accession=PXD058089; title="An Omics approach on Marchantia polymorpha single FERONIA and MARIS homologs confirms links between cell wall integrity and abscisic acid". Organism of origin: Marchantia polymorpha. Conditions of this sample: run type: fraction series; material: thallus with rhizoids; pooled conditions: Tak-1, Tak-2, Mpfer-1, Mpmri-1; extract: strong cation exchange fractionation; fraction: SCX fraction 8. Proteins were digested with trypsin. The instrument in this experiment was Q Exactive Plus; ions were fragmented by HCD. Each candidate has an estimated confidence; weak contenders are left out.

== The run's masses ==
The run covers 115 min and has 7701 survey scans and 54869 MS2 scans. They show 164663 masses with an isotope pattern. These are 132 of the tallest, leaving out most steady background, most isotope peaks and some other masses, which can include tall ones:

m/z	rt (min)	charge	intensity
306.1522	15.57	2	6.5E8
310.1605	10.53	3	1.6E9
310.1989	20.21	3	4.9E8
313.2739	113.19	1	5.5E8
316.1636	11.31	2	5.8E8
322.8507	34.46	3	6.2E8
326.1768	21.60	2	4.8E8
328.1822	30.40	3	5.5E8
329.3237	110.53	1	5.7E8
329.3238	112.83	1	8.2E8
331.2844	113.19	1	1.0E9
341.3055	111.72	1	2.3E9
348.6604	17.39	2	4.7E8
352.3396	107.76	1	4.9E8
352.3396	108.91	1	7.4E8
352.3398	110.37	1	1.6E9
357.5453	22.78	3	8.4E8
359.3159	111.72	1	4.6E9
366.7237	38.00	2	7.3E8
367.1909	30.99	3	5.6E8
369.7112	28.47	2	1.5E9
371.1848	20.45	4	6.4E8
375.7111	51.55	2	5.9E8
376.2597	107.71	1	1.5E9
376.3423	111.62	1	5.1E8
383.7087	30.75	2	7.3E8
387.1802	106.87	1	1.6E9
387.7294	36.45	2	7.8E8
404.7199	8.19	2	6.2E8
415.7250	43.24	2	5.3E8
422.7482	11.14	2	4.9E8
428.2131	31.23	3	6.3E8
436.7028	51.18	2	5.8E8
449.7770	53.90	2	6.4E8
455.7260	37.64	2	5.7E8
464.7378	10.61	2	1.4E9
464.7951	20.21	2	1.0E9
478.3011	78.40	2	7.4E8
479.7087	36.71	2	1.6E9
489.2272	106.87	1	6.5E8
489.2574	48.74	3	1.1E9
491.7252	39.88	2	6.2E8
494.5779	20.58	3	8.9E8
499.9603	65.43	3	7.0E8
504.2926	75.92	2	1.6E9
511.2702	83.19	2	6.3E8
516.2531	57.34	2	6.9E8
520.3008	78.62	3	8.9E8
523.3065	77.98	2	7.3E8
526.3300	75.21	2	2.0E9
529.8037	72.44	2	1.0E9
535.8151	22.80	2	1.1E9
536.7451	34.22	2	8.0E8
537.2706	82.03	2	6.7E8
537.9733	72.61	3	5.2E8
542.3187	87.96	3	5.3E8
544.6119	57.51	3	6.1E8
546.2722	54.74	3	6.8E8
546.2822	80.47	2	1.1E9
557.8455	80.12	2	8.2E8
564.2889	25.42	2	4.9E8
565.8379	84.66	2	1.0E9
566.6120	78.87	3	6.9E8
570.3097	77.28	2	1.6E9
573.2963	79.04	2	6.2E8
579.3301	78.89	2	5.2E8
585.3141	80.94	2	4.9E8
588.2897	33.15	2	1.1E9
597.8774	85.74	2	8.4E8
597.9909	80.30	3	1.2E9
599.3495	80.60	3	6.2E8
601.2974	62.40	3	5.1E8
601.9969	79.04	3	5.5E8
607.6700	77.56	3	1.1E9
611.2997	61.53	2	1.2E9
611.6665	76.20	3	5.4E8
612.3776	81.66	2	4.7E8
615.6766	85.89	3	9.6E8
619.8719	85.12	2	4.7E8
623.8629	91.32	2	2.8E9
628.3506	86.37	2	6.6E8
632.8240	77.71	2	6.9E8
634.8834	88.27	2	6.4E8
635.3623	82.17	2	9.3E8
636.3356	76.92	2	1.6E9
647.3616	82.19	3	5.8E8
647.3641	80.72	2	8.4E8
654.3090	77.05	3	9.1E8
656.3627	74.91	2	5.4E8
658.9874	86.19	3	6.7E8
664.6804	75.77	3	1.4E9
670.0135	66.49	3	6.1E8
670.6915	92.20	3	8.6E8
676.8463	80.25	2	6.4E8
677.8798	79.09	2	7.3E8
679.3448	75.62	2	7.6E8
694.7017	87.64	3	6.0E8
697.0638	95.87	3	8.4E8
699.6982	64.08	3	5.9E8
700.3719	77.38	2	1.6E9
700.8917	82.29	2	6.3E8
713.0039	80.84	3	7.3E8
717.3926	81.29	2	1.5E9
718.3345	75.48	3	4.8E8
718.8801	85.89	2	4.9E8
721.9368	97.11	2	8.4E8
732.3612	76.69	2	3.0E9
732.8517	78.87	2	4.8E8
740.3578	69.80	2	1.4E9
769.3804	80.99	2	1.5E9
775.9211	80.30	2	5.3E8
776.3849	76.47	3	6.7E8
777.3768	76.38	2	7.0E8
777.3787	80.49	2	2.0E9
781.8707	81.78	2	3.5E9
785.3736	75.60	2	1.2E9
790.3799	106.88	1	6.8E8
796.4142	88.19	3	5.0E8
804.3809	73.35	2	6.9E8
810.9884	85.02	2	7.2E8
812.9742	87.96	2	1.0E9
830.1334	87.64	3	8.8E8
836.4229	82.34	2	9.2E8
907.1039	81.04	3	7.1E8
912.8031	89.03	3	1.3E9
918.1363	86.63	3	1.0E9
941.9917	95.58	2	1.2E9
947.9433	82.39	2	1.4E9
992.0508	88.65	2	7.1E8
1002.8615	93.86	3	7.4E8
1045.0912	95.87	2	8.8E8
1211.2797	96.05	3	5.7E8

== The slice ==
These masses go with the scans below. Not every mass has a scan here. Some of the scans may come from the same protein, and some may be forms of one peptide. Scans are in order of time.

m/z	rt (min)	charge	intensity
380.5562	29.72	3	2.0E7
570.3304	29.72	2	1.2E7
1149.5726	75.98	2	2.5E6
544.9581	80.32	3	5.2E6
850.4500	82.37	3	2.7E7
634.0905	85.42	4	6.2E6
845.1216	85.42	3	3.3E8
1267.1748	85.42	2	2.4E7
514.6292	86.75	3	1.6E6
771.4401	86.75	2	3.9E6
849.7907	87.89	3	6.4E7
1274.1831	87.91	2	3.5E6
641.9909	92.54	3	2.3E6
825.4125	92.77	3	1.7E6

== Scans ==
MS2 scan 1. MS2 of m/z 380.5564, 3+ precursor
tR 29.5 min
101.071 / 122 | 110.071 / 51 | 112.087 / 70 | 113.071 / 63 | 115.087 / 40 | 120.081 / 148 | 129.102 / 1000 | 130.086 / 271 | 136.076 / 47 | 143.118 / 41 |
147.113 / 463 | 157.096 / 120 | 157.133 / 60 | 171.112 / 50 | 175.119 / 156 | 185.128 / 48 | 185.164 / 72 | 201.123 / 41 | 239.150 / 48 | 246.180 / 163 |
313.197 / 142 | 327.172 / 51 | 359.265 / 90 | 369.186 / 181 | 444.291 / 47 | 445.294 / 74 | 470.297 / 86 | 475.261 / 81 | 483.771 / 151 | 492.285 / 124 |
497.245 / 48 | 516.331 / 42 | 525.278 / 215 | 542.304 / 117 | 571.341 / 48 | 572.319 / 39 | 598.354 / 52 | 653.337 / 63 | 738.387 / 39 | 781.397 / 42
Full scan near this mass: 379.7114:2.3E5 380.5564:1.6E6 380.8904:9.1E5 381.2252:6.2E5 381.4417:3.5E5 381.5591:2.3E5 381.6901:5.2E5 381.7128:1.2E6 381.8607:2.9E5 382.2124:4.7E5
Possible peptides:
* GVRPDQQLVK - 99%
Protein: signal-recognition-particle GTPase (AXG93_620s1190, A0A176VSE4)
Assignments: 101.07: imm(Q) | 112.09: imm(R-NH3) | 129.10: a2+ | 130.09: y1-NH3+ | 147.11: y1+ | 157.10: b2+ | 246.18: y2+ | 313.20: b3+ | 327.17: b6++ | 359.27: y3+ | 369.19: internal RPD | 470.30: y4-NH3+ | 483.77: y8-NH3++ | 492.29: y8++ | 497.25: internal RPDQ | 525.28: b5+ | 598.35: y5-NH3+ | 653.34: b6+ | 781.40: b7+

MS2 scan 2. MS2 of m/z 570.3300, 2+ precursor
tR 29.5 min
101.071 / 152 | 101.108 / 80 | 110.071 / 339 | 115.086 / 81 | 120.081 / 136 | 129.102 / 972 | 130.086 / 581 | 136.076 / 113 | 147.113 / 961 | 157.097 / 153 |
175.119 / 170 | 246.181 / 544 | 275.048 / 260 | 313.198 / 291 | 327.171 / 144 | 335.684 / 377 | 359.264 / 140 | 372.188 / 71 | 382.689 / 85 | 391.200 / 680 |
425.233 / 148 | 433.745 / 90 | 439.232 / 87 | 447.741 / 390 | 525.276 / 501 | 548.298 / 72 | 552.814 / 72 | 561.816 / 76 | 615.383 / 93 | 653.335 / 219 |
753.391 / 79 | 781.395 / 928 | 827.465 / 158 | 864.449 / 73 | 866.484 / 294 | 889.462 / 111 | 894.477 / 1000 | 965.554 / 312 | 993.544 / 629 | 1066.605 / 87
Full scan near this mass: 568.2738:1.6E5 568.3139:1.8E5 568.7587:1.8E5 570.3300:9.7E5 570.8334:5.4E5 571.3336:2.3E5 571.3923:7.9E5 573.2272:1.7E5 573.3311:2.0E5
The same neutral mass as scan 1, in a different charge state and at about the same time. Recurring here: scan 1's b3+, b5+, b6+, b6++, b7+, y1+, y2+ and y3+.
Possible peptides:
* GVRPDQQLVK - 99%
Protein: signal-recognition-particle GTPase (AXG93_620s1190, A0A176VSE4)
Assignments: 101.07: imm(Q) | 101.11: imm(K) | 129.10: a2+ | 130.09: y1-NH3+ | 147.11: y1+ | 157.10: b2+ | 246.18: y2+ | 313.20: b3+ | 327.17: b6++ | 359.26: y3+ | 382.69: b7-NH3++ | 391.20: b7++ | 439.23: b8-NH3++ | 447.74: b8++ | 525.28: b5+ | 561.82: precursor-NH3++ | 615.38: y5+ | 653.34: b6+ | 781.40: b7+ | 827.47: y7+ | 866.48: a8+ | 894.48: b8+ | 965.55: y8-H2O+ | 993.54: b9+

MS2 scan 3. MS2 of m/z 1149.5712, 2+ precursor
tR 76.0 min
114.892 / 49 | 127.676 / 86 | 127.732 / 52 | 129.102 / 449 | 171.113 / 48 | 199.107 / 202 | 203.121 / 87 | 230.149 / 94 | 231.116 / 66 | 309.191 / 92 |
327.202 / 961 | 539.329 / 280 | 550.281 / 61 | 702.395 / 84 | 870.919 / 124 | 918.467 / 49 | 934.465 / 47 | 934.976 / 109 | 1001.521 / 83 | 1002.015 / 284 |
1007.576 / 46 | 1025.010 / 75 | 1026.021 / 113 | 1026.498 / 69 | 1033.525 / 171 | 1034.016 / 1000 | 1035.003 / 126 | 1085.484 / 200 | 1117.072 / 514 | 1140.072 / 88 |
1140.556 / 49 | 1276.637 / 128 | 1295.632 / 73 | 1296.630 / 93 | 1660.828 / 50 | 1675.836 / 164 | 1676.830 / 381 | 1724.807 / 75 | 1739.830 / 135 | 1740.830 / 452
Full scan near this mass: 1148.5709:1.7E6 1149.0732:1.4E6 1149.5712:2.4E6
Possible peptides:
* MVPTKPM[Oxidation]TVETFSEYPPLGR as its M+2 isotope - 90%
Protein: a variant or close relative of Elongation factor 1-alpha (AXG93_4620s1140, A0A176VWX1)
Assignments: 203.12: a2+ | 231.12: b2+ | 539.33: y5+ | 702.40: y6+ | 918.47: y8+ | 934.47: y16++ | 1001.52: b9+ | 1025.01: y18-NH3++ | 1033.53: y18++ | 1140.07: precursor-NH3++ | 1295.63: y11+ | 1296.63: y11+ isotope | 1675.84: y15-CH4SO+ | 1676.83: y15-CH4SO+ isotope | 1739.83: y15+ | 1740.83: y15+ isotope

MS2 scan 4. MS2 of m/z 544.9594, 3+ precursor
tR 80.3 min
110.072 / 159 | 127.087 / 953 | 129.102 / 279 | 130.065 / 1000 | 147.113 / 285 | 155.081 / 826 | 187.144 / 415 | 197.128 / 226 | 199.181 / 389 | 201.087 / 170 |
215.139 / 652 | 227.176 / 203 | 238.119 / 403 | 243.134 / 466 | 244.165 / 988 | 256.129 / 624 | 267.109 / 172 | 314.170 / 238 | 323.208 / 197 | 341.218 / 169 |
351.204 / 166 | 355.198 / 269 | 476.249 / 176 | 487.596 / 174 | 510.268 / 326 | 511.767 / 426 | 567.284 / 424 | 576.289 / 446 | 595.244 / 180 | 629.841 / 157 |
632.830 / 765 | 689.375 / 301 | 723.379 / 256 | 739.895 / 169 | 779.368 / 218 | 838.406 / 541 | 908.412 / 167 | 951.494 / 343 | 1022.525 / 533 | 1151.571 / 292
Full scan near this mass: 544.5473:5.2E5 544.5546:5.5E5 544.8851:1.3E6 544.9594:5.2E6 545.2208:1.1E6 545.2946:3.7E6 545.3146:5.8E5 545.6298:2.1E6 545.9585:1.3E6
Possible peptides:
* GPTLLEALDNVHEPK - 99%
Protein: a variant or close relative of Elongation factor 1-alpha (AXG93_4620s1140, A0A176VWX1)
Assignments: 110.07: imm(H) | 127.09: a2+ | 129.10: y1-H2O+ | 147.11: y1+ | 155.08: b2+ | 187.14: internal TL-CO | 197.13: internal TL-H2O | 199.18: internal LL-CO | 201.09: internal EA | 215.14: internal TL | 227.18: internal LL | 238.12: b3-H2O+ | 243.13: internal LE | 244.17: y2+ | 256.13: b3+ | 267.11: internal HE | 314.17: internal LEA | 351.20: b4-H2O+ | 355.20: y3-H2O+ | 476.25: y8++ | 510.27: y4+ | 511.77: y9++ | 567.28: y10-H2O++ | 576.29: y10++ | 632.83: y11++ | 689.38: y12++ | 723.38: y6+ | 739.90: y13++ | 838.41: y7+ | 951.49: y8+ | 1022.53: y9+ | 1151.57: y10+

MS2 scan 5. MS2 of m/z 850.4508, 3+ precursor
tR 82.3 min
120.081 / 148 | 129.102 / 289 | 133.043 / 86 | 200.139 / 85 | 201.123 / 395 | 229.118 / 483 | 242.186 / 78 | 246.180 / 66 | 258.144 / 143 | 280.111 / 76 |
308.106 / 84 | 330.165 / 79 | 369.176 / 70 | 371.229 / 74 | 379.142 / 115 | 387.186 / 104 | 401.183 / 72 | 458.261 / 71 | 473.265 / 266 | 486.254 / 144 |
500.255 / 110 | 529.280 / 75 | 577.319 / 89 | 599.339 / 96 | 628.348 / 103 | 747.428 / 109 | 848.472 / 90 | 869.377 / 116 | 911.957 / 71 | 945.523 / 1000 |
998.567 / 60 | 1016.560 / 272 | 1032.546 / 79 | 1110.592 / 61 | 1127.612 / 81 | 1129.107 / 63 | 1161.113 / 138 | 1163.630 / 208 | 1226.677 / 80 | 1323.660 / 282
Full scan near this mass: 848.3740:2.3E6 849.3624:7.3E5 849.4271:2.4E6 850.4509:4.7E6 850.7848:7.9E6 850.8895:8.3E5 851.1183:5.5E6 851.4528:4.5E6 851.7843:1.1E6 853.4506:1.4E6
Possible peptides:
* VETGVIKPGM[Oxidation]VVC[Carbamidomethyl]FAPTGLTTEVK - 99%
Protein: a variant or close relative of Elongation factor 1-alpha (AXG93_4620s1140, A0A176VWX1)
Assignments: 120.08: imm(F) | 129.10: y1-H2O+ | 133.04: imm(C(cam)) | 201.12: a2+ | 229.12: b2+ | 242.19: internal IK | 246.18: y2+ | 258.14: internal TGV | 280.11: internal C[Carbamidomethyl]F-CO | 308.11: internal C[Carbamidomethyl]F | 330.17: b3+ | 369.18: b4-H2O+ | 371.23: internal TGVI | 379.14: internal C[Carbamidomethyl]FA | 387.19: b4+ | 401.18: internal PGM[Oxidation]V | 458.26: y4-H2O+ | 473.27: y9++ | 486.25: b5+ | 500.26: internal PGM[Oxidation]VV | 577.32: y5+ | 599.34: b6+ | 747.43: y7+ | 848.47: y8+ | 911.96: y17++ | 945.52: y9+ | 1016.56: y10+ | 1032.55: y19++ | 1110.59: y21++ | 1127.61: b11+ | 1161.11: y22++ | 1163.63: y11+ | 1226.68: b12+ | 1323.66: y12+

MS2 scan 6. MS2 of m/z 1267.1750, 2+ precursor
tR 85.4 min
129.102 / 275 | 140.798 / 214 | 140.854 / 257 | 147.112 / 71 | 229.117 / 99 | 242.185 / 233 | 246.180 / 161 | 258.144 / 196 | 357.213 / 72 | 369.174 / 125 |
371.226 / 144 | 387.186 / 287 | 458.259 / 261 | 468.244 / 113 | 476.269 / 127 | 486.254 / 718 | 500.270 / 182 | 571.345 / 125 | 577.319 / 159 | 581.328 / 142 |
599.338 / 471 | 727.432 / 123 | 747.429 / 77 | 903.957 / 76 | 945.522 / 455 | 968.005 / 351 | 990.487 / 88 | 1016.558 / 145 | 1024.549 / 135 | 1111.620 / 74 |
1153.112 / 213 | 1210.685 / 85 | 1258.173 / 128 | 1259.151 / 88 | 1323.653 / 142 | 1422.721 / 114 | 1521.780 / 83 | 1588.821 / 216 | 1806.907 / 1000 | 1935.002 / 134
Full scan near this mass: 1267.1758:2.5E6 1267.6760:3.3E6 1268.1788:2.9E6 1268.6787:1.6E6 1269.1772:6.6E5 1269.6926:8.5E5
Compared with scan 5, this peptide measures about 16.00 Da lighter. The peaks in common include that scan's b5+, b6+, y2+, y5+, y7+, y9+, y10+ and y12+. Shifted by that mass, divided by the ion's charge: scan 5's b11+ to 1111.62, b12+ to 1210.69, y17++ to 903.96, y19++ to 1024.55, y22++ to 1153.11.
Possible peptides:
* VETGVIKPGMVVC[Carbamidomethyl]FAPTGLTTEVK - 99%
Protein: a variant or close relative of Elongation factor 1-alpha (AXG93_4620s1140, A0A176VWX1)
Assignments: 129.10: y1-H2O+ | 147.11: y1+ | 229.12: b2+ | 242.19: internal IK | 246.18: y2+ | 258.14: internal TGV | 357.21: y3-H2O+ | 369.17: b4-H2O+ | 371.23: internal TGVI | 387.19: b4+ | 458.26: y4-H2O+ | 468.24: b5-H2O+ | 476.27: y4+ | 486.25: b5+ | 571.35: a6+ | 577.32: y5+ | 581.33: b6-H2O+ | 599.34: b6+ | 727.43: b7+ | 747.43: y7+ | 903.96: y17++ | 945.52: y9+ | 968.01: y18++ | 1016.56: y10+ | 1024.55: y19++ | 1111.62: b11+ | 1153.11: y22++ | 1210.69: b12+ | 1258.17: precursor-H2O++ | 1323.65: y12+ | 1422.72: y13+ | 1521.78: y14+ | 1588.82: b15+ | 1806.91: y17+ | 1935.00: y18+

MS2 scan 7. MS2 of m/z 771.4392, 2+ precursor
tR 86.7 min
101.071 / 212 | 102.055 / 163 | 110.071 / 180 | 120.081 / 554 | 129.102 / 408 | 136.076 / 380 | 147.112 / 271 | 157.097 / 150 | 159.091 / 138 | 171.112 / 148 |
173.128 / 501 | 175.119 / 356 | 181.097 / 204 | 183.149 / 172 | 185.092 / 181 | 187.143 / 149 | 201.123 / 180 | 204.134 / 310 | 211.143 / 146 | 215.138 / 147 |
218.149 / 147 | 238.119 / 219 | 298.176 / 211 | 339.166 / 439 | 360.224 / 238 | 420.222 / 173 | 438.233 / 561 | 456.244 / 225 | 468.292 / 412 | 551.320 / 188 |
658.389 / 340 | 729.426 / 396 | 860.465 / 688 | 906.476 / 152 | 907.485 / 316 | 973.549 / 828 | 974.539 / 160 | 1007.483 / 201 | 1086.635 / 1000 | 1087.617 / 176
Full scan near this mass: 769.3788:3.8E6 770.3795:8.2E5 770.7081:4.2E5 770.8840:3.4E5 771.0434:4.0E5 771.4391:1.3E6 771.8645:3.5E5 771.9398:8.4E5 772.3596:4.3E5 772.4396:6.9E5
Possible peptides:
* TGPTVILMAGLQGVGK - 99%
Protein: signal-recognition-particle GTPase (AXG93_620s1190, A0A176VSE4)
Assignments: 101.07: imm(Q) | 129.10: y1-H2O+ | 147.11: y1+ | 157.10: internal GV | 171.11: internal GL | 173.13: internal TV-CO | 201.12: internal TV | 204.13: y2+ | 238.12: b3-H2O+ | 298.18: internal PTV | 339.17: b4-H2O+ | 360.22: y4+ | 438.23: b5-H2O+ | 456.24: b5+ | 551.32: b6-H2O+ | 658.39: y7+ | 729.43: y8+ | 860.47: y9+ | 973.55: y10+ | 1086.64: y11+

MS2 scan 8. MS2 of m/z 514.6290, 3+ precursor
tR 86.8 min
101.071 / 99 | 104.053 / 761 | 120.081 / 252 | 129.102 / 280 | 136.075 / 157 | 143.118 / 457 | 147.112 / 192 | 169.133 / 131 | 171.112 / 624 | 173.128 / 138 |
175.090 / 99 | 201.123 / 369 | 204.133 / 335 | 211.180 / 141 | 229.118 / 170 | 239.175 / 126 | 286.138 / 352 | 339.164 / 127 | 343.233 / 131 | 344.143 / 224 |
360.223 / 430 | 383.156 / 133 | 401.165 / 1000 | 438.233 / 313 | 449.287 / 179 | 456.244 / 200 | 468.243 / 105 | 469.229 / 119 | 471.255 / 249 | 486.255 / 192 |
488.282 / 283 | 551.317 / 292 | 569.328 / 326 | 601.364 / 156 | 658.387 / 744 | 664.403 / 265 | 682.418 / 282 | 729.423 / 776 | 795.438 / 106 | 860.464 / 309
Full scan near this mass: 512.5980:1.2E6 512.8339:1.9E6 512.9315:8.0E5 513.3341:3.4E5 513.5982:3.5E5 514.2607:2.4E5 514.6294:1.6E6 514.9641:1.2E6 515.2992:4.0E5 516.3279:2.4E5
Same neutral mass as scan 7, at another charge and at about the same time. The peaks in common include that scan's b5+, y1+, y2+, y4+, y7+, y8+ and y9+.
Possible peptides:
* TGPTVILMAGLQGVGK - 99%
Protein: signal-recognition-particle GTPase (AXG93_620s1190, A0A176VSE4)
Assignments: 101.07: imm(Q) | 104.05: imm(M) | 129.10: y1-H2O+ | 143.12: internal GL-CO | 147.11: y1+ | 171.11: internal GL | 173.13: internal TV-CO | 201.12: internal TV | 204.13: y2+ | 339.16: b4-H2O+ | 360.22: y4+ | 438.23: b5-H2O+ | 456.24: b5+ | 471.26: y5-NH3+ | 488.28: y5+ | 551.32: b6-H2O+ | 569.33: b6+ | 601.36: y6+ | 658.39: y7+ | 664.40: b7-H2O+ | 682.42: b7+ | 729.42: y8+ | 795.44: b8-H2O+ | 860.46: y9+

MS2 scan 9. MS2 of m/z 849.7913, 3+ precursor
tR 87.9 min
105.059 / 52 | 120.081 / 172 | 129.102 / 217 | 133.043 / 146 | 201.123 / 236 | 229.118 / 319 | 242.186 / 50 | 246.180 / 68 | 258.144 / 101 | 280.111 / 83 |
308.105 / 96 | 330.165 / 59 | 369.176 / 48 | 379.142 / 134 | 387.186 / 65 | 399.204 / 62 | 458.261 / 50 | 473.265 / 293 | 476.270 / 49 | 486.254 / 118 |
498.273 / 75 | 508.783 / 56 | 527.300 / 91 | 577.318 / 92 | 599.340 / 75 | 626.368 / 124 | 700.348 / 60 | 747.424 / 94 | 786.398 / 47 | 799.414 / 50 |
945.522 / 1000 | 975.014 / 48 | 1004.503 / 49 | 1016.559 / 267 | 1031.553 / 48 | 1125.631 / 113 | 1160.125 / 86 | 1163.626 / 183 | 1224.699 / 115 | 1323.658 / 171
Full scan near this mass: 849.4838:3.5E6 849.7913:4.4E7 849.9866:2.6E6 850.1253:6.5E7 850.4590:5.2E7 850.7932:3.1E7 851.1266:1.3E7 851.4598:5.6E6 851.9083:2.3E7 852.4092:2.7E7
Possible peptides:
* VETGVIKPGMLVC[Carbamidomethyl]FAPTGLTTEVK - 99%
Protein: a variant or close relative of Elongation factor 1-alpha (AXG93_4620s1140, A0A176VWX1)
Assignments: 120.08: imm(F) | 129.10: y1-H2O+ | 133.04: imm(C(cam)) | 201.12: a2+ | 229.12: b2+ | 242.19: internal IK | 246.18: y2+ | 258.14: internal TGV | 280.11: internal C[Carbamidomethyl]F-CO | 308.11: internal C[Carbamidomethyl]F | 330.17: b3+ | 369.18: b4-H2O+ | 379.14: internal C[Carbamidomethyl]FA | 387.19: b4+ | 399.20: internal PGML | 458.26: y4-H2O+ | 473.27: y9++ | 476.27: y4+ | 486.25: b5+ | 498.27: internal PGMLV | 508.78: y10++ | 577.32: y5+ | 599.34: b6+ | 747.42: y7+ | 945.52: y9+ | 975.01: y18++ | 1016.56: y10+ | 1031.55: y19++ | 1125.63: b11+ | 1160.13: y22++ | 1163.63: y11+ | 1224.70: b12+ | 1323.66: y12+

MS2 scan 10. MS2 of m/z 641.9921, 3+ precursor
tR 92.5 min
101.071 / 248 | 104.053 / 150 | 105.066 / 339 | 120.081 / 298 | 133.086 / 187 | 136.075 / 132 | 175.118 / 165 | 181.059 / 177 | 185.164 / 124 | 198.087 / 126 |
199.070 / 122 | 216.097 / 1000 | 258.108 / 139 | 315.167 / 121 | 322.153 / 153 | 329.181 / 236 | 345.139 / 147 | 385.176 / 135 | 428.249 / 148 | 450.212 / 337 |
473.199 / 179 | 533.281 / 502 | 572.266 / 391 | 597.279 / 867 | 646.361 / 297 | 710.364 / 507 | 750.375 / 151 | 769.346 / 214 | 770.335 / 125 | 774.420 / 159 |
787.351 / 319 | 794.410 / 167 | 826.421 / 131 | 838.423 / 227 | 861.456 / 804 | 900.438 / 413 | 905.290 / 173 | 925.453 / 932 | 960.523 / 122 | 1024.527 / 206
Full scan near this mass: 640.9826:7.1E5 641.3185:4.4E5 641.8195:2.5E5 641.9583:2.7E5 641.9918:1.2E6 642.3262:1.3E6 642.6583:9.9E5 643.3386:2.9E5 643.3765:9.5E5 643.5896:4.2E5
Possible peptides:
* SQEQVSQLVSQLFQM[Oxidation]R - 99%
Protein: signal-recognition-particle GTPase (AXG93_620s1190, A0A176VSE4)
Assignments: 101.07: imm(Q) | 104.05: imm(M) | 120.08: imm(F) | 175.12: y1+ | 198.09: b2-H2O+ | 199.07: b2-NH3+ | 216.10: b2+ | 258.11: internal QE | 315.17: internal QVS | 322.15: y2+ | 329.18: internal SQL | 345.14: b3+ | 428.25: internal VSQL | 450.21: y3+ | 473.20: b4+ | 533.28: y4-CH4SO+ | 572.27: b5+ | 597.28: y4+ | 646.36: y5-CH4SO+ | 710.36: y5+ | 769.35: b7-H2O+ | 770.34: b7-NH3+ | 774.42: y6-CH4SO+ | 787.35: b7+ | 838.42: y6+ | 861.46: y7-CH4SO+ | 900.44: b8+ | 925.45: y7+ | 960.52: y8-CH4SO+ | 1024.53: y8+

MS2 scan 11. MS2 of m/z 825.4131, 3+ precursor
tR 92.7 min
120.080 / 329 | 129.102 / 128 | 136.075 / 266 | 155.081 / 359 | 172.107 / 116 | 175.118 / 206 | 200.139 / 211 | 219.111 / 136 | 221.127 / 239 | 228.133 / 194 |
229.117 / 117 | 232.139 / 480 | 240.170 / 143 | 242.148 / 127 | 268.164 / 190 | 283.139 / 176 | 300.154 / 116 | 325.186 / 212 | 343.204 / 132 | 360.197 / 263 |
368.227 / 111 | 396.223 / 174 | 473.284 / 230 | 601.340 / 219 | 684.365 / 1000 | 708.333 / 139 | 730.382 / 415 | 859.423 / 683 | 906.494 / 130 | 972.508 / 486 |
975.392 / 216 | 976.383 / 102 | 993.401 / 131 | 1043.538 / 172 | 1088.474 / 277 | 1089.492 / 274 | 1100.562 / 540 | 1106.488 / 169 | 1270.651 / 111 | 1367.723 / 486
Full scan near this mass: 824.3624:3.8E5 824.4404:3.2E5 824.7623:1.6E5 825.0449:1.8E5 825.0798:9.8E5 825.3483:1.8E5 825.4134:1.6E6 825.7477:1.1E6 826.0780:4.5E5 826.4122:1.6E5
Possible peptides:
* NLSAMM[Oxidation]QGGSIPGLGALEEQLQGR as its M+1 isotope - 50%
* NLSAM[Oxidation]MQGGSIPGLGALEEQLQGR as its M+1 isotope - 45%
Protein: signal-recognition-particle GTPase (AXG93_620s1190, A0A176VSE4)
Assignments (top candidate): 155.08: internal PG | 175.12: y1+ | 200.14: a2+ | 228.13: b2+ | 232.14: y2+ | 242.15: internal QL | 268.16: internal IPG | 325.19: internal PGLG | 360.20: y3+ | 396.22: internal PGLGA | 473.28: y4+ | 601.34: y5+ | 684.37: y13++ | 730.38: y6+ | 859.42: y7+ | 972.51: y8+ | 975.39: b10-H2O+ | 976.38: b10-NH3+ | 993.40: b10+ | 1043.54: y9+ | 1088.47: b11-H2O+ | 1100.56: y10+ | 1106.49: b11+ | 1367.72: y13+

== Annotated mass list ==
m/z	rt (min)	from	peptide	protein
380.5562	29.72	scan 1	GVRPDQQLVK	signal-recognition-particle GTPase (A0A176VSE4)
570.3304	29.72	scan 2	GVRPDQQLVK	signal-recognition-particle GTPase (A0A176VSE4)
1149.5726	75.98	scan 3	MVPTKPM[Oxidation]TVETFSEYPPLGR as its M+2 isotope	a variant or close relative of Elongation factor 1-alpha (A0A176VWX1)
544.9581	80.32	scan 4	GPTLLEALDNVHEPK	a variant or close relative of Elongation factor 1-alpha (A0A176VWX1)
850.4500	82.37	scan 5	VETGVIKPGM[Oxidation]VVC[Carbamidomethyl]FAPTGLTTEVK	a variant or close relative of Elongation factor 1-alpha (A0A176VWX1)
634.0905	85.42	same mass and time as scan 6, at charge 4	VETGVIKPGMVVC[Carbamidomethyl]FAPTGLTTEVK	a variant or close relative of Elongation factor 1-alpha (A0A176VWX1)
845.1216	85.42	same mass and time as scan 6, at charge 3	VETGVIKPGMVVC[Carbamidomethyl]FAPTGLTTEVK	a variant or close relative of Elongation factor 1-alpha (A0A176VWX1)
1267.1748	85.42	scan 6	VETGVIKPGMVVC[Carbamidomethyl]FAPTGLTTEVK	a variant or close relative of Elongation factor 1-alpha (A0A176VWX1)
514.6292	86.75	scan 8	TGPTVILMAGLQGVGK	signal-recognition-particle GTPase (A0A176VSE4)
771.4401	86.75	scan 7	TGPTVILMAGLQGVGK	signal-recognition-particle GTPase (A0A176VSE4)
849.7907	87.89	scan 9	VETGVIKPGMLVC[Carbamidomethyl]FAPTGLTTEVK	a variant or close relative of Elongation factor 1-alpha (A0A176VWX1)
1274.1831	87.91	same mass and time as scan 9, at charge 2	VETGVIKPGMLVC[Carbamidomethyl]FAPTGLTTEVK	a variant or close relative of Elongation factor 1-alpha (A0A176VWX1)
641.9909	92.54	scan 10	SQEQVSQLVSQLFQM[Oxidation]R	signal-recognition-particle GTPase (A0A176VSE4)
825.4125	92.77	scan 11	NLSAMM[Oxidation]QGGSIPGLGALEEQLQGR as its M+1 isotope (site uncertain)	signal-recognition-particle GTPase (A0A176VSE4)

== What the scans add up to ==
- Scans 1, 2, 7, 8, 10 and 11: 4 peptides of signal-recognition-particle GTPase (AXG93_620s1190, A0A176VSE4). These scans cover residues 283-292, 314-329, 624-639 and 644-667 of its 698 residues.
- Scans 3, 4, 5, 6 and 9: 4 peptides of Elongation factor 1-alpha (AXG93_4620s1140, A0A176VWX1) or of its close relatives.